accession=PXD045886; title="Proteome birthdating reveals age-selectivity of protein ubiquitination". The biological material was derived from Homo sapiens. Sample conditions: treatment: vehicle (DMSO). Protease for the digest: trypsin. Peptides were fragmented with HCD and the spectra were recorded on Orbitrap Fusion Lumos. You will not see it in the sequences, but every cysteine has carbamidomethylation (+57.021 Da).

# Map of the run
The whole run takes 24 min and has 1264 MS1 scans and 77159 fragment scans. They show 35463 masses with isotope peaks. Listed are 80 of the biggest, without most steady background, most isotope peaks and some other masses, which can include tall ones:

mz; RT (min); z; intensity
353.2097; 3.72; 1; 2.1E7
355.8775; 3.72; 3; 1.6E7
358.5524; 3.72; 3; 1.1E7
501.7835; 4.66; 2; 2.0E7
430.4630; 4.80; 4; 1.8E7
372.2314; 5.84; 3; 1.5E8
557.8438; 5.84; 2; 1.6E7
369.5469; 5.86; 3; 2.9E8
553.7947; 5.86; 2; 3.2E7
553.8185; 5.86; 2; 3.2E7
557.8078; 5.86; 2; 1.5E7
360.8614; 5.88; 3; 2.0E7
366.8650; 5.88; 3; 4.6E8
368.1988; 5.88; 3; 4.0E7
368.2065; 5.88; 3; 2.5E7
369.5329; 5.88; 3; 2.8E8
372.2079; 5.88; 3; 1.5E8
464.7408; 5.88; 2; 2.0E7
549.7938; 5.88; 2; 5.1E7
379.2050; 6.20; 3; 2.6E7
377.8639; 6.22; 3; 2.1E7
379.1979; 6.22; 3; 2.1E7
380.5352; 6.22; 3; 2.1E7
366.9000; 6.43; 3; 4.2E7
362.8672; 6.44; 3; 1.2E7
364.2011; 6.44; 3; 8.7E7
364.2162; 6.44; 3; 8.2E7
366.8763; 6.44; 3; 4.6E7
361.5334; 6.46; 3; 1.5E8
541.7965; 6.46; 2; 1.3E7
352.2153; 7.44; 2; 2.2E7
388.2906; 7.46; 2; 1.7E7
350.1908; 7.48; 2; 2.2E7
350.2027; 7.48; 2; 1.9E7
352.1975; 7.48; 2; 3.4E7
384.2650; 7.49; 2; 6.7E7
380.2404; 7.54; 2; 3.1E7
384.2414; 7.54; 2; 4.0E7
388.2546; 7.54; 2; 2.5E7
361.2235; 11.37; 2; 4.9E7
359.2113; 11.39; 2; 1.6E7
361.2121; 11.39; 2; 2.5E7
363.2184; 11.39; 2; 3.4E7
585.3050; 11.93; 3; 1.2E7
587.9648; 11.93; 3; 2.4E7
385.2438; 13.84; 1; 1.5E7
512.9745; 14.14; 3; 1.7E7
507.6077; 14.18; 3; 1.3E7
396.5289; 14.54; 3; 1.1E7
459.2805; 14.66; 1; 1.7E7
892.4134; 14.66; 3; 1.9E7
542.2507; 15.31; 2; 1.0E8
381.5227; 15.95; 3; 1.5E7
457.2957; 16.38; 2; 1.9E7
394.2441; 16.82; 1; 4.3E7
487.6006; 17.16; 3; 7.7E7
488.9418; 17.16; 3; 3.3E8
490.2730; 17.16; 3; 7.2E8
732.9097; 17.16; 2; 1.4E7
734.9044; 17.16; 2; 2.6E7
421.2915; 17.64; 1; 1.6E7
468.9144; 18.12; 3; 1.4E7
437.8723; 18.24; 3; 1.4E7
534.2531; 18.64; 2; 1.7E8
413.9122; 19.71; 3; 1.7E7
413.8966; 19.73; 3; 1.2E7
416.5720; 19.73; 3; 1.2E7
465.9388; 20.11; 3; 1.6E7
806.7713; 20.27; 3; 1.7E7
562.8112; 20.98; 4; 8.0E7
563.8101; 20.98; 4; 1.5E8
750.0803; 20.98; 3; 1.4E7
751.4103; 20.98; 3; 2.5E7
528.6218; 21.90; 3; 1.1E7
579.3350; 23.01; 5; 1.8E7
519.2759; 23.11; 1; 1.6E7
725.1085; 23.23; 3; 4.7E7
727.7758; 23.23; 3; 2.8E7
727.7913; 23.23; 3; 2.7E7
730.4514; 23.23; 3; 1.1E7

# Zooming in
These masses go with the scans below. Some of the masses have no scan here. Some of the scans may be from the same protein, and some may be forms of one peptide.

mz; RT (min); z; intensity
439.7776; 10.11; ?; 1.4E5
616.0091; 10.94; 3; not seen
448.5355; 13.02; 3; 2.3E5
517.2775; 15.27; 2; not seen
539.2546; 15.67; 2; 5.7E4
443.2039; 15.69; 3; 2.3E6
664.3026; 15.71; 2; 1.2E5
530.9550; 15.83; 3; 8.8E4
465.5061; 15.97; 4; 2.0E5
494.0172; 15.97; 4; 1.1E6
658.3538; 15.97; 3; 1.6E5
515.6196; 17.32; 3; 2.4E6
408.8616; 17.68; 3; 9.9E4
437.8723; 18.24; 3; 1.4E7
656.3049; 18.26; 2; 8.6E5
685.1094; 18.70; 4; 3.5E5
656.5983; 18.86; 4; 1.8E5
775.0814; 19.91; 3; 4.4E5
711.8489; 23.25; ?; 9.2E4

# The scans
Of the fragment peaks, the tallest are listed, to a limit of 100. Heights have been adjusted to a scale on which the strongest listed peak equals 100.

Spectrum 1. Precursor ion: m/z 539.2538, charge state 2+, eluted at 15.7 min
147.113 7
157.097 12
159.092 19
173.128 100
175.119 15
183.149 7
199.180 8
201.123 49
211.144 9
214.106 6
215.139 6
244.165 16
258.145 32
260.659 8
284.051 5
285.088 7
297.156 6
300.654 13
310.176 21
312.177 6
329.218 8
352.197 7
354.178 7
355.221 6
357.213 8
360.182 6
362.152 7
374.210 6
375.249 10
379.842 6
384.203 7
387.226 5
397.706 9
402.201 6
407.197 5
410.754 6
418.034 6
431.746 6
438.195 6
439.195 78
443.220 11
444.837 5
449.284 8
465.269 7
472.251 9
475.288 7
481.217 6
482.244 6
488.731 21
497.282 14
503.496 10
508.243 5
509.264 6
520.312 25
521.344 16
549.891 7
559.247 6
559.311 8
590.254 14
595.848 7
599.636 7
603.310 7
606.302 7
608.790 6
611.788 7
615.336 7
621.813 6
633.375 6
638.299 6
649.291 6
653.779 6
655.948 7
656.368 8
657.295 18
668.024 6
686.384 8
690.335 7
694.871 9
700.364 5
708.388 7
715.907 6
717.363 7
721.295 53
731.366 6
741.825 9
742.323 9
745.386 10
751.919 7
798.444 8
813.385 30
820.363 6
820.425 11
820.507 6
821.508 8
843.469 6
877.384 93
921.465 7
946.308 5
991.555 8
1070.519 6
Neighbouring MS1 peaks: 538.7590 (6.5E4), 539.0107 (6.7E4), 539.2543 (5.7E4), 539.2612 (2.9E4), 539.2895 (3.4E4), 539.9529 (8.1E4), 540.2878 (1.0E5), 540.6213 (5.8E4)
Matches:
- TVGVMM[Oxidation]MHR, probability 0.85
- TVGVMMM[Oxidation]HR, probability 0.10
Positional isomers that this scan does not fully resolve.
Matched peaks for the first candidate:
| m/z | ion |
|---|---|
| 157.10 | internal VG |
| 173.13 | a2 |
| 175.12 | y1 |
| 201.12 | b2 |
| 258.15 | b3 |
| 312.18 | y2 |
| 329.22 | a4 |
| 357.21 | b4 |
| 407.20 | y7-CH4SO 2+ |
| 439.20 | y7 2+ |
| 443.22 | y3 |
| 488.73 | y8 2+ |
| 590.25 | y4 |
| 657.30 | y5-CH4SO |
| 721.30 | y5 |
| 813.39 | y7-CH4SO |
| 820.36 | y6 |
| 877.38 | y7 |

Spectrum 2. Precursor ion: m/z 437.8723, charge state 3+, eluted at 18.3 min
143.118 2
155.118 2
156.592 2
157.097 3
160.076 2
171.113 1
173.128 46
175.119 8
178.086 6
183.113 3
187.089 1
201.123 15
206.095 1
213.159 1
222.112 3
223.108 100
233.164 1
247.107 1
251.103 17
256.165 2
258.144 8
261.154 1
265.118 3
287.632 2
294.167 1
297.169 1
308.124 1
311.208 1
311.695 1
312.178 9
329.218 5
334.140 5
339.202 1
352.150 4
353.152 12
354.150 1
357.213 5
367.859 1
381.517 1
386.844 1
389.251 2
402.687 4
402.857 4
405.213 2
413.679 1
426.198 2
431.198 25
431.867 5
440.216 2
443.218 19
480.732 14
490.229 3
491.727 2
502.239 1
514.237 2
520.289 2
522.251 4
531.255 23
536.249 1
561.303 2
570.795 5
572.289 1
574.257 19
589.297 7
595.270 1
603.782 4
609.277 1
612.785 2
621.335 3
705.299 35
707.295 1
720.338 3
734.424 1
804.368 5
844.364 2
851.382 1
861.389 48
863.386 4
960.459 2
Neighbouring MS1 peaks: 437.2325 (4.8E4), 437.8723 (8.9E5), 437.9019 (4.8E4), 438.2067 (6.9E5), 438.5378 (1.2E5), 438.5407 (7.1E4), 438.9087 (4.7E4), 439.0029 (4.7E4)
Compared with scan 1, the neutral mass is about 234.10 Da heavier. Shared peaks include that scan's y1, y2 and y3.
Matches:
- SYTVGVMMMHR, probability 0.99
Matched peaks:
| m/z | ion |
|---|---|
| 156.59 | y2 2+ |
| 157.10 | internal VG |
| 173.13 | internal TV-CO |
| 175.12 | y1 |
| 183.11 | internal TV-H2O |
| 201.12 | internal TV |
| 222.11 | y3 2+ |
| 223.11 | a2 |
| 247.11 | internal YT-H2O |
| 251.10 | b2 |
| 256.17 | internal VGV |
| 258.14 | internal TVG |
| 265.12 | internal YT |
| 287.63 | y4 2+ |
| 294.17 | y2-H2O |
| 312.18 | y2 |
| 334.14 | b3-H2O |
| 352.15 | b3 |
| 353.15 | y5 2+ |
| 357.21 | internal TVGV |
| 402.69 | y6 2+ |
| 431.20 | y7 2+ |
| 431.87 | p-H2O 3+ |
| 443.22 | y3 |
| 480.73 | y8 2+ |
| 490.23 | b5-H2O |
| 522.25 | y9-H2O 2+ |
| 531.26 | y9 2+ |
| 574.26 | y4 |
| 589.30 | b6-H2O |
| 603.78 | y10-H2O 2+ |
| 612.79 | y10 2+ |
| 705.30 | y5 |
| 720.34 | b7-H2O |
| 804.37 | y6 |
| 844.36 | y7-NH3 |
| 851.38 | b8-H2O |
| 861.39 | y7 |
| 960.46 | y8 |

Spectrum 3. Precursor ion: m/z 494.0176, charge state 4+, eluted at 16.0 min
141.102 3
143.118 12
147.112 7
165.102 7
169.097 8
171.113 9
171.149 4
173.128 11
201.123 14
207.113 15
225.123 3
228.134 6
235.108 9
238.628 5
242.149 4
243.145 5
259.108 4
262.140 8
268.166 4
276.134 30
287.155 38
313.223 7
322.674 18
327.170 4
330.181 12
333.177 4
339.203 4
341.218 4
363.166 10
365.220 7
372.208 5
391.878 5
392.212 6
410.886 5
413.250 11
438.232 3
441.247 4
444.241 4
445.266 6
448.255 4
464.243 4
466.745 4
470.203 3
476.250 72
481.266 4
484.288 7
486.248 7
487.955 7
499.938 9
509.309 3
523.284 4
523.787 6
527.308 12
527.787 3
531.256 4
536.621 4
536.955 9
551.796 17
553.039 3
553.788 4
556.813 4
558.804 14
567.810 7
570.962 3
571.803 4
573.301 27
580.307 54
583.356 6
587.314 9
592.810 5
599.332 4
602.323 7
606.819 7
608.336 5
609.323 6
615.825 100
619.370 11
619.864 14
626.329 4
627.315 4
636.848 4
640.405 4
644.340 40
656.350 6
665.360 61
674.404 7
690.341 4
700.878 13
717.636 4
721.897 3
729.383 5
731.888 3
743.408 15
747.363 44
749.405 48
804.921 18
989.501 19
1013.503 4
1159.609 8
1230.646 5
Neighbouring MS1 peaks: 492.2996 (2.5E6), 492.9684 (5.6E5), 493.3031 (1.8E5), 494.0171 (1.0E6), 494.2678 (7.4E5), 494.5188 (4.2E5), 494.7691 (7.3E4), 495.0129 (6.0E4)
Matches:
- ISFQPAVAGIK[GG]GDK[GG]ADK, probability 0.80
- another sequence or form, probability 0.20
Matched peaks:
| m/z | ion |
|---|---|
| 141.10 | internal PA-CO |
| 143.12 | internal AV-CO |
| 147.11 | y1 |
| 169.10 | internal PA |
| 171.11 | internal AV |
| 173.13 | a2 |
| 201.12 | b2 |
| 207.11 | internal SF-CO |
| 228.13 | internal VAG |
| 235.11 | internal SF |
| 242.15 | internal AVA |
| 262.14 | y2 |
| 268.17 | internal PAV |
| 276.13 | internal FQ |
| 330.18 | b3-H2O |
| 333.18 | y3 |
| 339.20 | internal PAVA |
| 341.22 | internal VAGI |
| 363.17 | internal SFQ |
| 410.89 | y10 3+ |
| 413.25 | internal GIK[GG] |
| 448.26 | a4 |
| 476.25 | b4 |
| 484.29 | internal AGIK[GG] |
| 486.25 | y7-H2O 2+ |
| 499.94 | y13 3+ |
| 509.31 | internal PAVAGI |
| 551.80 | y8 2+ |
| 573.30 | b5 |
| 580.31 | y9 2+ |
| 606.82 | y10-H2O 2+ |
| 615.83 | y10 2+ |
| 626.33 | b6-H2O |
| 627.32 | b6-NH3 |
| 644.34 | b6 |
| 656.35 | y11-H2O 2+ |
| 665.36 | y11 2+ |
| 690.34 | y5 |
| 700.88 | y12 2+ |
| 743.41 | b7 |
| 747.36 | y6 |
| 749.41 | y13 2+ |
| 804.92 | y14-NH3 2+ |
| 989.50 | y7 |
| 1159.61 | y9 |
| 1230.65 | y10 |

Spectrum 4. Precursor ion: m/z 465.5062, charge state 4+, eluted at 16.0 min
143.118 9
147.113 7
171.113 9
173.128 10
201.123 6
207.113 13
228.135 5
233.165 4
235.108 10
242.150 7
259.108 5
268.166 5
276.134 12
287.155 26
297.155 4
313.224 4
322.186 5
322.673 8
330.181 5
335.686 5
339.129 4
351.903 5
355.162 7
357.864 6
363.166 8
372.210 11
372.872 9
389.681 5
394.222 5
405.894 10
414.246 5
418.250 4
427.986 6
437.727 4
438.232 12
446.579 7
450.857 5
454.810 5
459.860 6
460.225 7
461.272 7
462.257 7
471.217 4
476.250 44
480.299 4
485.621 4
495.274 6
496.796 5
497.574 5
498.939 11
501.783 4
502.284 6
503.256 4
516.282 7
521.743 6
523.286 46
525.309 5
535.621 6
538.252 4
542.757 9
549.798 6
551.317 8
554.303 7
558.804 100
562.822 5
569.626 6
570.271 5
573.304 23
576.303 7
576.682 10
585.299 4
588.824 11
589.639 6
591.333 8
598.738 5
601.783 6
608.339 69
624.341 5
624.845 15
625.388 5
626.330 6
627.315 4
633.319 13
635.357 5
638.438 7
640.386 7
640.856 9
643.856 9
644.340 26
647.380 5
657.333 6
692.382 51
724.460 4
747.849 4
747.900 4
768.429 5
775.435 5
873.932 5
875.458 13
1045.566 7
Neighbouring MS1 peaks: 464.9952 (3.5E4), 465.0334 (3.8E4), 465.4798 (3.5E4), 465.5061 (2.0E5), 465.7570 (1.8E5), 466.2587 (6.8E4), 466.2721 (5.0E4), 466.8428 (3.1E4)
Matches:
- ISFQPAVAGIK[GG]GDKADK, probability 0.99
Matched peaks:
| m/z | ion |
|---|---|
| 143.12 | internal AV-CO |
| 147.11 | y1 |
| 171.11 | internal AV |
| 173.13 | a2 |
| 201.12 | b2 |
| 207.11 | internal SF-CO |
| 228.14 | internal VAG |
| 235.11 | internal SF |
| 242.15 | internal AVA |
| 268.17 | internal PAV |
| 276.13 | internal FQ |
| 297.16 | internal QPA |
| 363.17 | internal SFQ |
| 372.87 | y10 3+ |
| 405.89 | y11 3+ |
| 438.23 | y7 2+ |
| 461.27 | y4 |
| 476.25 | b4 |
| 523.29 | y9 2+ |
| 549.80 | y10-H2O 2+ |
| 558.80 | y10 2+ |
| 573.30 | b5 |
| 576.30 | y5 |
| 608.34 | y11 2+ |
| 626.33 | b6-H2O |
| 627.32 | b6-NH3 |
| 633.32 | y6 |
| 643.86 | y12 2+ |
| 644.34 | b6 |
| 692.38 | y13 2+ |
| 747.90 | y14-NH3 2+ |
| 875.46 | y7 |
| 1045.57 | y9 |

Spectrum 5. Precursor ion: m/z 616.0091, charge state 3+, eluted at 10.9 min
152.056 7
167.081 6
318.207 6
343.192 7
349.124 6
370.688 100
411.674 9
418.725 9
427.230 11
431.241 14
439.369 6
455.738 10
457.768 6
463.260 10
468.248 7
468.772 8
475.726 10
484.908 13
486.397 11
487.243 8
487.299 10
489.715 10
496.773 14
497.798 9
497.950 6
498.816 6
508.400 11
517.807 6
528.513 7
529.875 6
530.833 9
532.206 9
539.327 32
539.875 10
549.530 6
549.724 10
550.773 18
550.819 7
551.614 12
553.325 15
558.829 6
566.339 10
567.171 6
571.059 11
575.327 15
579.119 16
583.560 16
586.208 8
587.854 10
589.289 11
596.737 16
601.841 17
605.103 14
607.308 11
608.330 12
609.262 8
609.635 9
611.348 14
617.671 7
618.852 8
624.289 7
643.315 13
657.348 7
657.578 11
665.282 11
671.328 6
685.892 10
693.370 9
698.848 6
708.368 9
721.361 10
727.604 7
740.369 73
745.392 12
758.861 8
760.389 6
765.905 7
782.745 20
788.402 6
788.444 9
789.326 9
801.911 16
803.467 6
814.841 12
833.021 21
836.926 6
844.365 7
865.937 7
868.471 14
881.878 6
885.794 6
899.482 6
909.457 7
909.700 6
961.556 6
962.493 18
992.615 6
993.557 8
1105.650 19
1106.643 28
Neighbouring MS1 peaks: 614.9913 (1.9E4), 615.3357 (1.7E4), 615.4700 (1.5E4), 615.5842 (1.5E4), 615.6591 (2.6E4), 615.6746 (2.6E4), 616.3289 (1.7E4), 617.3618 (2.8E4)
Matches: no confident match

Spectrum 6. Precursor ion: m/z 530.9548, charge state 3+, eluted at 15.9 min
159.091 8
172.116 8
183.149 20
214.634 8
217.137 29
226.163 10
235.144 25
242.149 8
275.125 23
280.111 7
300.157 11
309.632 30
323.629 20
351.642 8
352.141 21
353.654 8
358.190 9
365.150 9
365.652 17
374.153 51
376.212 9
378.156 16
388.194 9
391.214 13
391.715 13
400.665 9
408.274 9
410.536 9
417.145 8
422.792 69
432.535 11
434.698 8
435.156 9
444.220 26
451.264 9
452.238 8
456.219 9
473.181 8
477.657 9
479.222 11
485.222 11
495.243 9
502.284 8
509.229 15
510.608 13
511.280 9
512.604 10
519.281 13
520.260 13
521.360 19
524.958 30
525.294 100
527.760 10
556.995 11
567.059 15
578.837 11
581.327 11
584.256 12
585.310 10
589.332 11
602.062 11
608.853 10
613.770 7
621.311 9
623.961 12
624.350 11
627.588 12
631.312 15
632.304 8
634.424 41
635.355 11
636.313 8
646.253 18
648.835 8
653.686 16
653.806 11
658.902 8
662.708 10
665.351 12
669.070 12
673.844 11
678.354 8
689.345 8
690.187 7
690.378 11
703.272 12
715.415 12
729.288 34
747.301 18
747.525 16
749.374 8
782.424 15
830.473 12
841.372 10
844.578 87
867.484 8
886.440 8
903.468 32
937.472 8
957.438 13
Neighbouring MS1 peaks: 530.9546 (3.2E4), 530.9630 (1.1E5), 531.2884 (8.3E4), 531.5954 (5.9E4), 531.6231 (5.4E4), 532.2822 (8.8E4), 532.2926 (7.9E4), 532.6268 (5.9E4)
Matches: no peptide assigned

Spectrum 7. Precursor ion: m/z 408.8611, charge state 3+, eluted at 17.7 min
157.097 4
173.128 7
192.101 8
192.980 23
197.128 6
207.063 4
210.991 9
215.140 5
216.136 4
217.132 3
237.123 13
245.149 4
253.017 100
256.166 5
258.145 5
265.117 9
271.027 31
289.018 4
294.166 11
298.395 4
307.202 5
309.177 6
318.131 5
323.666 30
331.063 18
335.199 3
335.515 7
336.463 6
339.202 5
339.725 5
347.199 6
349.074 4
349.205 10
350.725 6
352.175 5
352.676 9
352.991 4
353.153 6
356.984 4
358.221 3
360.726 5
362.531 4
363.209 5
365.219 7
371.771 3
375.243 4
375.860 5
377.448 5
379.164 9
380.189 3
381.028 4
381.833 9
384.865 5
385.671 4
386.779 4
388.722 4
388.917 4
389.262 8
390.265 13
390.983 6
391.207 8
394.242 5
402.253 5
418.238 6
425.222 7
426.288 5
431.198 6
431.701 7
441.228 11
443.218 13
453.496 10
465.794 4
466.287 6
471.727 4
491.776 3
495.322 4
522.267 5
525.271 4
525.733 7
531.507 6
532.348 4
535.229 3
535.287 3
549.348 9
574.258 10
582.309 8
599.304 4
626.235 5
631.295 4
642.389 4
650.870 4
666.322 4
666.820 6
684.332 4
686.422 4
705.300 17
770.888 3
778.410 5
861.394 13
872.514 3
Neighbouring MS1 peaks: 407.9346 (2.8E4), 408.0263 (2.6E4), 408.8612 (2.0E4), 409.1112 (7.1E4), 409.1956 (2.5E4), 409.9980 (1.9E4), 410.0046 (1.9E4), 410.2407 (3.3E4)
Compared with scan 2, this peptide measures about 87.03 Da lighter. Recurring here: scan 2's y3, y4, y5, y5 2+, y7 and y7 2+. Moved by the same mass: that scan's b3 to 265.12 (b2 here).
Matches:
- YTVGVMMMHR, probability 0.80
- another sequence or form, probability 0.20
Matched peaks:
| m/z | ion |
|---|---|
| 237.12 | a2 |
| 265.12 | b2 |
| 294.17 | y2-H2O |
| 353.15 | y5 2+ |
| 431.20 | y7 2+ |
| 443.22 | y3 |
| 525.73 | b9 2+ |
| 574.26 | y4 |
| 705.30 | y5 |
| 861.39 | y7 |

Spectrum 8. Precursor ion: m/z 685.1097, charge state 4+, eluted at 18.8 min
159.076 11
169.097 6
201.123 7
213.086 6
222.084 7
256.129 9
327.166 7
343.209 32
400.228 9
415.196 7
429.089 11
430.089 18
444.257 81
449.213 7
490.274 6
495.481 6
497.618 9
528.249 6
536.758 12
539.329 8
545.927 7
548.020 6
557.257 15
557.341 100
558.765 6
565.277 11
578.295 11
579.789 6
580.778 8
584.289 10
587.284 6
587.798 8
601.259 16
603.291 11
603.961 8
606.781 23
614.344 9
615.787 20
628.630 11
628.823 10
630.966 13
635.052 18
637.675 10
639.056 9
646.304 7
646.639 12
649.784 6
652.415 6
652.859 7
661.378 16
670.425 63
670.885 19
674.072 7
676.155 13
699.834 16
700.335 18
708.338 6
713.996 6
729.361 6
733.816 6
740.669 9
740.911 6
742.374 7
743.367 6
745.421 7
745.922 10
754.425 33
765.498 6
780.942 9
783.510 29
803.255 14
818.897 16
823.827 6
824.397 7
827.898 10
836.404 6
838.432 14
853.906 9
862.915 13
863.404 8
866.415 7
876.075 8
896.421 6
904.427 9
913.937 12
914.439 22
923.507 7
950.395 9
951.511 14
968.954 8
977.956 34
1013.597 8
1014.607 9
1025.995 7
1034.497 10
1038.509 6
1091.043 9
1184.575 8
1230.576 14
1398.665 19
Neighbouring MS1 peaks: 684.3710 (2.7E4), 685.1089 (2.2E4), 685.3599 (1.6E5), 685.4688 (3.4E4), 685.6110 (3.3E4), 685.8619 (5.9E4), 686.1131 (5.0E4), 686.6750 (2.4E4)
Matches: no peptide assigned

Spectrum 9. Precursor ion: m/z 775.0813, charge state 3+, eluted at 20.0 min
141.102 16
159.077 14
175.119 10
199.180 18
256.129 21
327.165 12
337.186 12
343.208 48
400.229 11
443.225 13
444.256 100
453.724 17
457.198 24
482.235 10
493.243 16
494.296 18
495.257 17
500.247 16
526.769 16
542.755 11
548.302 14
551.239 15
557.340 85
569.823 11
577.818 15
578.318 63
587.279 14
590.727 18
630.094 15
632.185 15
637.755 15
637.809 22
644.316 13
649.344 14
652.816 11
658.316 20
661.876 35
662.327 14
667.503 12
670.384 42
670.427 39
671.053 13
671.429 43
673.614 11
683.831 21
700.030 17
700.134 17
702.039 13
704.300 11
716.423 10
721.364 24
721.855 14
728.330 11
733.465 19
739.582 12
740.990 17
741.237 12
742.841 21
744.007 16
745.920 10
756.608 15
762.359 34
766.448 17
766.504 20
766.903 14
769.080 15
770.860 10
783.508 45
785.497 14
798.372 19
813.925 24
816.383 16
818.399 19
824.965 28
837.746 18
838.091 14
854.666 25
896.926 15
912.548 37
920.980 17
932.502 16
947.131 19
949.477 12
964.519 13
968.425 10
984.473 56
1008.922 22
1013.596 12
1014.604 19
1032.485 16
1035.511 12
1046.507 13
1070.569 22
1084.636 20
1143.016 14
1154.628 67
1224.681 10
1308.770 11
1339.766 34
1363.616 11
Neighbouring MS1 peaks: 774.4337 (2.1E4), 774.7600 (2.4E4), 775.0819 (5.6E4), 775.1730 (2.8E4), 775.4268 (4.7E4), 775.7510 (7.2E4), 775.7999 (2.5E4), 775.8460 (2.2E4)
Matches:
- ADK[GG]ASASAPAPASATEILLTPAR, probability 0.99
Matched peaks:
| m/z | ion |
|---|---|
| 159.08 | a2 |
| 175.12 | y1 |
| 256.13 | internal SAP |
| 327.17 | internal ASAP |
| 337.19 | internal APAP |
| 343.21 | y3 |
| 444.26 | y4 |
| 482.24 | b4-H2O |
| 495.26 | internal PAPASA |
| 500.25 | b4 |
| 557.34 | y5 |
| 587.28 | b5 |
| 658.32 | b6 |
| 661.88 | y13-NH3 2+ |
| 670.38 | y13 2+ |
| 670.43 | y6 |
| 745.92 | y15-NH3 2+ |
| 762.36 | b16-NH3 2+ |
| 769.08 | p-H2O 3+ |
| 770.86 | b16 2+ |
| 783.51 | y7 |
| 798.37 | b8-H2O |
| 816.38 | b8 |
| 818.40 | b17-H2O 2+ |
| 912.55 | y8 |
| 984.47 | b10 |
| 1013.60 | y9 |
| 1084.64 | y10 |
| 1339.77 | y13 |

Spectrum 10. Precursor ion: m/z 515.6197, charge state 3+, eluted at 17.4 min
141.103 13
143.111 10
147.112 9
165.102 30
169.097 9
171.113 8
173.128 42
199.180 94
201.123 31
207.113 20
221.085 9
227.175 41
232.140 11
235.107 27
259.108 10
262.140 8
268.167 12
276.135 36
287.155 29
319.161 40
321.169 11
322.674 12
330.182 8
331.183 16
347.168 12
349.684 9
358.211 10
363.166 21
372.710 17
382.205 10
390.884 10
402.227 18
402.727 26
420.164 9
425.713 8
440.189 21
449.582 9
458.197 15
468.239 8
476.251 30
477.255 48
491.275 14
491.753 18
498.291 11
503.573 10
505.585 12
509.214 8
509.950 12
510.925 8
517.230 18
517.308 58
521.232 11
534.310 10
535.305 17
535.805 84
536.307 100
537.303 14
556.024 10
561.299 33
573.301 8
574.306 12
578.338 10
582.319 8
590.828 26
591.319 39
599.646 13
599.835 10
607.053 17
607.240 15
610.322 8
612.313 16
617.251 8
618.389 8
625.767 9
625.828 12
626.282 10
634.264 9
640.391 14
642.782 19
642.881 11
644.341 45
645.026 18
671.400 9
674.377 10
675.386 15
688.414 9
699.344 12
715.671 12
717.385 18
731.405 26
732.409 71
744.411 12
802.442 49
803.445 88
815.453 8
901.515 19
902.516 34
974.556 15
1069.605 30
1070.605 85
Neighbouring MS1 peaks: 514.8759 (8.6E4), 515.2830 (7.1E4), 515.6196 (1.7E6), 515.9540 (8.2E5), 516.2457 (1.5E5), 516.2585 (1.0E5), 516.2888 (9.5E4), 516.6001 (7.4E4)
Relative to scan 4, this peptide measures about 314.16 Da lighter. The peaks in common include scan 4's b2, b4, b5, b6 and y1. Moved by the same mass, divided by the ion's charge: that scan's y5 to 262.14 (y2 here), y6 to 319.16 (y3 here), y7 to 561.30 (y4 here), y9 to 731.41 (y6 here), y13 2+ to 535.31 (y10 2+ here).
Matches:
- ISFQPAVAGIK[GG]GDK, probability 0.99
Matched peaks:
| m/z | ion |
|---|---|
| 147.11 | y1 |
| 173.13 | a2 |
| 201.12 | b2 |
| 262.14 | y2 |
| 268.17 | internal PAV |
| 319.16 | y3 |
| 330.18 | b3-H2O |
| 363.17 | internal SFQ |
| 476.25 | b4 |
| 535.31 | y10 2+ |
| 561.30 | y4 |
| 573.30 | b5 |
| 644.34 | b6 |
| 674.38 | y5 |
| 731.41 | y6 |
| 802.44 | y7 |
| 901.52 | y8 |
| 1069.61 | y10 |

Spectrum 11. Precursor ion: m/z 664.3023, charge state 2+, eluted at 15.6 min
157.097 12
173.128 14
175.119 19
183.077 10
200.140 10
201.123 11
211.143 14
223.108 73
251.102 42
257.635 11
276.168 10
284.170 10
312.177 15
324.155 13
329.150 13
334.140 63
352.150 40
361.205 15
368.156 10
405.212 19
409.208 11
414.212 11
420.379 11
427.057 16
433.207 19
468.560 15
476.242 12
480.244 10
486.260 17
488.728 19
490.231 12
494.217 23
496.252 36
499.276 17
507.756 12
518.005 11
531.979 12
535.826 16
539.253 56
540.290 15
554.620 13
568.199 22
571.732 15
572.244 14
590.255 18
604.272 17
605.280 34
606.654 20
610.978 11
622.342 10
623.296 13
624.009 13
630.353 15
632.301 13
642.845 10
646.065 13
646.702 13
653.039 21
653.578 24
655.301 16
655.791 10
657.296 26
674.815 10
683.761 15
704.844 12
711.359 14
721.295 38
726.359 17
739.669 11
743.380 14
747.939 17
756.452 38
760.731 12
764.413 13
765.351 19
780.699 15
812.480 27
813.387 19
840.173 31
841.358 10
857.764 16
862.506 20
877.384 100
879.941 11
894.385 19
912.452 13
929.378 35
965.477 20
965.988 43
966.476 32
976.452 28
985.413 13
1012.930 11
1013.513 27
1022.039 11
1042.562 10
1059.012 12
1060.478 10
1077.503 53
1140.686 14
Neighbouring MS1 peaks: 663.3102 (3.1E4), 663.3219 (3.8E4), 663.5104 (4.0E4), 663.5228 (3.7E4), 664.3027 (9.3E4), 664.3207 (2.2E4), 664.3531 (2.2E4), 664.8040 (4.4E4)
Against scan 2, the neutral mass is about 15.99 Da heavier. Shared peaks include scan 2's b2, b3, y1 and y2. Shifted by that mass, divided by the ion's charge: that scan's y4 to 590.26, y5 to 721.30, y7 to 877.38, y8 to 976.45, y8 2+ to 488.73.
Matches:
- SYTVGVMMM[Oxidation]HR, probability 0.60
- SYTVGVMM[Oxidation]MHR, probability 0.35
Positional isomers that this scan does not fully resolve.
Matched peaks for the first candidate:
| m/z | ion |
|---|---|
| 175.12 | y1 |
| 223.11 | a2 |
| 251.10 | b2 |
| 312.18 | y2 |
| 324.16 | a3 |
| 334.14 | b3-H2O |
| 352.15 | b3 |
| 433.21 | b4-H2O |
| 488.73 | y8 2+ |
| 490.23 | b5-H2O |
| 539.25 | y9 2+ |
| 572.24 | y4-H2O |
| 590.26 | y4 |
| 632.30 | p-CH4SO 2+ |
| 655.30 | p-H2O 2+ |
| 655.79 | p-NH3 2+ |
| 657.30 | y5-CH4SO |
| 721.30 | y5 |
| 813.39 | y7-CH4SO |
| 877.38 | y7 |
| 912.45 | y8-CH4SO |
| 976.45 | y8 |
| 1060.48 | y9-NH3 |
| 1077.50 | y9 |

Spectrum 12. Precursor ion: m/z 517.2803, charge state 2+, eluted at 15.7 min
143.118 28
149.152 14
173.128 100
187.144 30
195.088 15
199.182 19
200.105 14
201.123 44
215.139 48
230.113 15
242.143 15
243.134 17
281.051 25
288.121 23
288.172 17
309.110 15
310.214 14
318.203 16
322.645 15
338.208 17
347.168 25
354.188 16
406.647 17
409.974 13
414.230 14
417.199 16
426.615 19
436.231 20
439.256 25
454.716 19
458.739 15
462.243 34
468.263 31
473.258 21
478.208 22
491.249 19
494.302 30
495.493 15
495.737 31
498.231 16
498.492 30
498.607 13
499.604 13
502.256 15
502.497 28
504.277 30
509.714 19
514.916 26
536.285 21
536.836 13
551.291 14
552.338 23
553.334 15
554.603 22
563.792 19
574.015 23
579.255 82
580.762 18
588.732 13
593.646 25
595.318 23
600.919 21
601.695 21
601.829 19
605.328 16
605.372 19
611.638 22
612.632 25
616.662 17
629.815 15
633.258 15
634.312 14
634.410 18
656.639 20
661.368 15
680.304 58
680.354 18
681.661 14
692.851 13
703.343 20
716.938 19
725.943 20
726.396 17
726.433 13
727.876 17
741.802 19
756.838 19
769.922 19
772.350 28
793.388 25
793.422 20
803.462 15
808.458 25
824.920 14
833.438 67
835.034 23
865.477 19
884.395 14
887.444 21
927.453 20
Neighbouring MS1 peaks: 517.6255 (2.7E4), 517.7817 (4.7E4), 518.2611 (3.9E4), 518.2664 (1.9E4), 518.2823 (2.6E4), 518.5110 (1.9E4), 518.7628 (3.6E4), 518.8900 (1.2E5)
Matches: not identified

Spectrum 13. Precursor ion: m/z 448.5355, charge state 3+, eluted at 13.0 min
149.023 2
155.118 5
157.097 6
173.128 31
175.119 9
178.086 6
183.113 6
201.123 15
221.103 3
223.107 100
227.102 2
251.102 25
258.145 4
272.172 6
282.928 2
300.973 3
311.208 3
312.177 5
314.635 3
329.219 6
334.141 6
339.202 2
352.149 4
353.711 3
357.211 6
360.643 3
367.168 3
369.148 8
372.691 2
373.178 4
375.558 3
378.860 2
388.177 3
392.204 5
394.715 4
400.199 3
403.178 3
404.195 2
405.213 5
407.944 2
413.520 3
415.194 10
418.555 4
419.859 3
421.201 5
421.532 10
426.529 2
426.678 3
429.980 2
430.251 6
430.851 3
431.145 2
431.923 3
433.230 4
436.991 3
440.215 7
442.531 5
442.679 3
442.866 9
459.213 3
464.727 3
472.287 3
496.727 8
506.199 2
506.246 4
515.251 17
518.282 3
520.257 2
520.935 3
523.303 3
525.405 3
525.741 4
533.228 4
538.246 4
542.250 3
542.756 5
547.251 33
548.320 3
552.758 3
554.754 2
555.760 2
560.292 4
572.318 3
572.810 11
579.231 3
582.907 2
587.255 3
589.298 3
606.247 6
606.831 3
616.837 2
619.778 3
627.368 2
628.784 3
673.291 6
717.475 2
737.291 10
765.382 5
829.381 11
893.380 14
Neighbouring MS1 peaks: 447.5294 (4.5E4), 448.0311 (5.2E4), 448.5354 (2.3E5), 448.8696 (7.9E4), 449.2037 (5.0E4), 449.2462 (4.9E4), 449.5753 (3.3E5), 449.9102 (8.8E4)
Relative to scan 2, this peptide measures about 31.99 Da heavier. Recurring here: that scan's b2, b3, y1 and y2. Moved by the same mass, divided by the ion's charge: scan 2's y4 to 606.25, y5 to 737.29, y5 2+ to 369.15, y7 to 893.38, y8 2+ to 496.73.
Matches:
- SYTVGVMM[Oxidation]M[Oxidation]HR, probability 0.95
Matched peaks:
| m/z | ion |
|---|---|
| 157.10 | internal VG |
| 173.13 | internal TV-CO |
| 175.12 | y1 |
| 183.11 | internal TV-H2O |
| 201.12 | internal TV |
| 223.11 | a2 |
| 251.10 | b2 |
| 258.15 | internal TVG |
| 312.18 | y2 |
| 334.14 | b3-H2O |
| 352.15 | b3 |
| 357.21 | internal TVGV |
| 369.15 | y5 2+ |
| 442.53 | p-H2O 3+ |
| 459.21 | y3 |
| 464.73 | y8-CH4SO 2+ |
| 496.73 | y8 2+ |
| 515.25 | y9-CH4SO 2+ |
| 538.25 | y9-H2O 2+ |
| 542.25 | y4-CH4SO |
| 547.25 | y9 2+ |
| 589.30 | b6-H2O |
| 606.25 | y4 |
| 619.78 | y10-H2O 2+ |
| 628.78 | y10 2+ |
| 673.29 | y5-CH4SO |
| 737.29 | y5 |
| 829.38 | y7-CH4SO |
| 893.38 | y7 |

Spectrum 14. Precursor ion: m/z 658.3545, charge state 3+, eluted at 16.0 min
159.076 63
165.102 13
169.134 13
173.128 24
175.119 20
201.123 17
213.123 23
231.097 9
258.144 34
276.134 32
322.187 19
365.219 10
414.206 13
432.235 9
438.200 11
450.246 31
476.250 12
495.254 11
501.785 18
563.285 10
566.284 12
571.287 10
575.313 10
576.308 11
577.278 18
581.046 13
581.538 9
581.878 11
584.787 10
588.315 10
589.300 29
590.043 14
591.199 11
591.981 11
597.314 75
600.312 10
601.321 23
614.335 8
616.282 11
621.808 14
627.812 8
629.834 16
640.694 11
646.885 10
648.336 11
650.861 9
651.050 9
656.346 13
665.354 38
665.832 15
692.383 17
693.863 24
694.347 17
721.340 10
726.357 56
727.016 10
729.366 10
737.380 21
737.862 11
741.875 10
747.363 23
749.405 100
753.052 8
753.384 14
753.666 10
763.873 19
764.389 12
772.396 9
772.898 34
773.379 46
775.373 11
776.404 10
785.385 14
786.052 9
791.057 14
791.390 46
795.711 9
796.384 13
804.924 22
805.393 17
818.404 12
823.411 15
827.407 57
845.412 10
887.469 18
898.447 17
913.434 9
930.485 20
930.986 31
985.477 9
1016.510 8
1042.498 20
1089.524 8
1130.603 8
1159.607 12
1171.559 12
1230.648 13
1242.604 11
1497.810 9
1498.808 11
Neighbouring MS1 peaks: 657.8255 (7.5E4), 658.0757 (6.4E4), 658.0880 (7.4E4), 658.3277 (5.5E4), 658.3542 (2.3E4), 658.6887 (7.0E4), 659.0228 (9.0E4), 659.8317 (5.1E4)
Against scan 4, this peptide measures about 114.05 Da heavier. The peaks in common include scan 4's b2 and b4. Moved by the same mass, divided by the ion's charge: that scan's y4 to 575.31, y6 to 747.36, y7 2+ to 495.25, y9 to 1159.61, y11 2+ to 665.35.
Matches:
- ISFQPAVAGIK[GG]GDKADK[GG], probability 0.80
- ISFQPAVAGIK[GG]GDK[GG]ADK, probability 0.05
Positional isomers that this scan does not fully resolve.
Matched peaks for the first candidate:
| m/z | ion |
|---|---|
| 173.13 | a2 |
| 201.12 | b2 |
| 476.25 | b4 |
| 495.25 | y7 2+ |
| 575.31 | y4 |
| 665.35 | y11 2+ |
| 747.36 | y6 |
| 749.41 | y13 2+ |
| 804.92 | y14-NH3 2+ |
| 930.49 | y16 2+ |
| 930.99 | y16 2+ isotope |
| 1159.61 | y9 |
| 1230.65 | y10 |
| 1497.81 | y13 |
| 1498.81 | y13 isotope |

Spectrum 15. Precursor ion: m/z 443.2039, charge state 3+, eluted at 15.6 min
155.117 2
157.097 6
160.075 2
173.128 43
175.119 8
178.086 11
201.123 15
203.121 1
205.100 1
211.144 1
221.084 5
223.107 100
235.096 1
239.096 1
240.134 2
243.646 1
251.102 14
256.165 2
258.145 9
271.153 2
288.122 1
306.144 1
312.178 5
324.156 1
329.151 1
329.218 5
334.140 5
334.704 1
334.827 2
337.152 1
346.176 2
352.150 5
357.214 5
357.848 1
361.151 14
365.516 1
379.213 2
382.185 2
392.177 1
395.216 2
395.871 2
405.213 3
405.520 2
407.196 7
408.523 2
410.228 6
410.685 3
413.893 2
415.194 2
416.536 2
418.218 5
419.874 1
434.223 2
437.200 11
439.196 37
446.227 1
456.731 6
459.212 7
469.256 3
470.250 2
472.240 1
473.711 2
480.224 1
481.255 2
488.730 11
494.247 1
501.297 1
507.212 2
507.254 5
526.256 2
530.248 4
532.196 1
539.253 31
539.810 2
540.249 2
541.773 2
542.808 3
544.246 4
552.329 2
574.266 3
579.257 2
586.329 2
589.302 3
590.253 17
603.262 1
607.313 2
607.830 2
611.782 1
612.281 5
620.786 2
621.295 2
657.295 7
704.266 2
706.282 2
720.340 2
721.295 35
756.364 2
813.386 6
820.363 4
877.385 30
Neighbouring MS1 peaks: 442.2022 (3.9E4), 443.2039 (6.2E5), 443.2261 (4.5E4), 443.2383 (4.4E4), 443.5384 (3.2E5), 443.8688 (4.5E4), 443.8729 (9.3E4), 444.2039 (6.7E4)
Relative to scan 13, the neutral mass is about 15.99 Da lighter. Recurring here: that scan's b2, b3, y1, y2 and y3. Shifted by that mass, divided by the ion's charge: that scan's y4 to 590.25, y5 to 721.30, y5 2+ to 361.15, y7 to 877.39, y8 2+ to 488.73.
Matches:
- SYTVGVMMM[Oxidation]HR, probability 0.98
Matched peaks:
| m/z | ion |
|---|---|
| 157.10 | internal VG |
| 173.13 | internal TV-CO |
| 175.12 | y1 |
| 201.12 | internal TV |
| 223.11 | a2 |
| 240.13 | internal TVG-H2O |
| 251.10 | b2 |
| 256.17 | internal VGV |
| 258.15 | internal TVG |
| 312.18 | y2 |
| 324.16 | a3 |
| 329.15 | y5-CH4SO 2+ |
| 334.14 | b3-H2O |
| 352.15 | b3 |
| 357.21 | internal TVGV |
| 361.15 | y5 2+ |
| 395.22 | y3-CH4SO |
| 407.20 | y7-CH4SO 2+ |
| 410.69 | y6 2+ |
| 437.20 | p-H2O 3+ |
| 439.20 | y7 2+ |
| 456.73 | y8-CH4SO 2+ |
| 459.21 | y3 |
| 488.73 | y8 2+ |
| 507.25 | y9-CH4SO 2+ |
| 526.26 | y4-CH4SO |
| 530.25 | y9-H2O 2+ |
| 539.25 | y9 2+ |
| 589.30 | b6-H2O |
| 590.25 | y4 |
| 607.31 | b6 |
| 611.78 | y10-H2O 2+ |
| 620.79 | y10 2+ |
| 657.30 | y5-CH4SO |
| 704.27 | y5-NH3 |
| 720.34 | b7-H2O |
| 721.30 | y5 |
| 756.36 | y6-CH4SO |
| 813.39 | y7-CH4SO |
| 820.36 | y6 |
| 877.39 | y7 |

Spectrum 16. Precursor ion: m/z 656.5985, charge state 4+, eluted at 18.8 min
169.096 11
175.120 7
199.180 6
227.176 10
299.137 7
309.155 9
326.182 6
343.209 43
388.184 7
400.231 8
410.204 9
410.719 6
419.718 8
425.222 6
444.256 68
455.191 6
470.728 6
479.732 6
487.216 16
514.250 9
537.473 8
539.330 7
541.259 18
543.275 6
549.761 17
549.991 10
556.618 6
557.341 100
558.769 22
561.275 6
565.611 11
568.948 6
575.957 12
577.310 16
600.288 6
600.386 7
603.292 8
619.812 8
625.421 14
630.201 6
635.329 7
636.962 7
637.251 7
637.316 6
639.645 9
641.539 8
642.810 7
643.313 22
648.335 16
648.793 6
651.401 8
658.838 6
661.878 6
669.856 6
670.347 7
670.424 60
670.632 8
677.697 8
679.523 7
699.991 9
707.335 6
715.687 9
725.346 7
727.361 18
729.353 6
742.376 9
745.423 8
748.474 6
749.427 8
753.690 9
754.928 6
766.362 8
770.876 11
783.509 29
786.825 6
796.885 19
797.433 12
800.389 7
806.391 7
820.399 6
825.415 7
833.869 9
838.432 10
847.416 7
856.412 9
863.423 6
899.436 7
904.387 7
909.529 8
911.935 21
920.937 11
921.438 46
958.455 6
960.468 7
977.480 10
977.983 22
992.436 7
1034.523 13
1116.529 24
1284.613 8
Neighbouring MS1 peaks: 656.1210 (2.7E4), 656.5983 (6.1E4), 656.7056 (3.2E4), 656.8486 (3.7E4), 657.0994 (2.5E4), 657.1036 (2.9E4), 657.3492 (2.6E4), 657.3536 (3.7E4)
Against scan 9, this peptide measures about 300.14 Da heavier. Recurring here: that scan's y1, y3, y4, y5, y6 and y7. Shifted by that mass, divided by the ion's charge: that scan's b4 to 800.39 (b7 here), b6 to 958.46 (b9 here), b8 to 1116.53 (b11 here), b10 to 1284.61 (b13 here), b16 2+ to 920.94 (b19 2+ here).
Matches:
- GDKADK[GG]ASASAPAPASATEILLTPAR, probability 0.95
Matched peaks:
| m/z | ion |
|---|---|
| 169.10 | internal AP |
| 175.12 | y1 |
| 199.18 | internal IL-CO |
| 227.18 | internal IL |
| 326.18 | y3-NH3 |
| 343.21 | y3 |
| 444.26 | y4 |
| 470.73 | b9-H2O 2+ |
| 479.73 | b9 2+ |
| 487.22 | b5 |
| 539.33 | y5-H2O |
| 549.76 | b11-H2O 2+ |
| 557.34 | y5 |
| 558.77 | b11 2+ |
| 642.81 | b13 2+ |
| 670.42 | y6 |
| 729.35 | b6 |
| 745.42 | y15-H2O 2+ |
| 783.51 | y7 |
| 796.89 | b17-H2O 2+ |
| 800.39 | b7 |
| 847.42 | b18-H2O 2+ |
| 856.41 | b18 2+ |
| 911.94 | b19-H2O 2+ |
| 920.94 | b19 2+ |
| 958.46 | b9 |
| 977.48 | b20 2+ |
| 977.98 | b20 2+ isotope |
| 1116.53 | b11 |
| 1284.61 | b13 |

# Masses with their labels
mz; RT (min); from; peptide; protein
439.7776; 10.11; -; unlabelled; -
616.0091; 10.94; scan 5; unlabelled; -
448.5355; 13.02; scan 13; SYTVGVMM[Oxidation]M[Oxidation]HR; SERPINH1
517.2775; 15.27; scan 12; unlabelled; -
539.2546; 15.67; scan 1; TVGVMM[Oxidation]MHR (site uncertain); SERPINH1
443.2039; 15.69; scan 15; SYTVGVMMM[Oxidation]HR; SERPINH1
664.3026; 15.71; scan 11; SYTVGVMMM[Oxidation]HR (site uncertain); SERPINH1
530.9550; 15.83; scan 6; unlabelled; -
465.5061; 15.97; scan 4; ISFQPAVAGIK[GG]GDKADK; ITM2C
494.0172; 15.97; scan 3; ISFQPAVAGIK[GG]GDK[GG]ADK (uncertain); ITM2C, if the peptide is right
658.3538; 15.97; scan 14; ISFQPAVAGIK[GG]GDKADK[GG] (site uncertain); ITM2C
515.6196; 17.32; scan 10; ISFQPAVAGIK[GG]GDK; ITM2C
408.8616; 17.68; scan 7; YTVGVMMMHR (uncertain); SERPINH1, if the peptide is right
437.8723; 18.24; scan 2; SYTVGVMMMHR; SERPINH1
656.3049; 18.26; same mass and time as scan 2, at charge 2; SYTVGVMMMHR; SERPINH1
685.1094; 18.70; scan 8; unlabelled; -
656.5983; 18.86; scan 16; GDKADK[GG]ASASAPAPASATEILLTPAR; ITM2C
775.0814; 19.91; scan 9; ADK[GG]ASASAPAPASATEILLTPAR; ITM2C
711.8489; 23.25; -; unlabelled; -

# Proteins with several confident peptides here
- Scans 1, 2, 11, 13 and 15: 2 peptides of Serpin H1 (SERPINH1, P50454). These scans cover residues 229-239 of its 418 residues. Scan 7 may belong here too.
- Scans 4, 9, 10, 14 and 16: 4 peptides of Integral membrane protein 2C (ITM2C, Q9NQX7). These scans cover residues 4-40 of its 267 residues. Scan 3 may belong here too.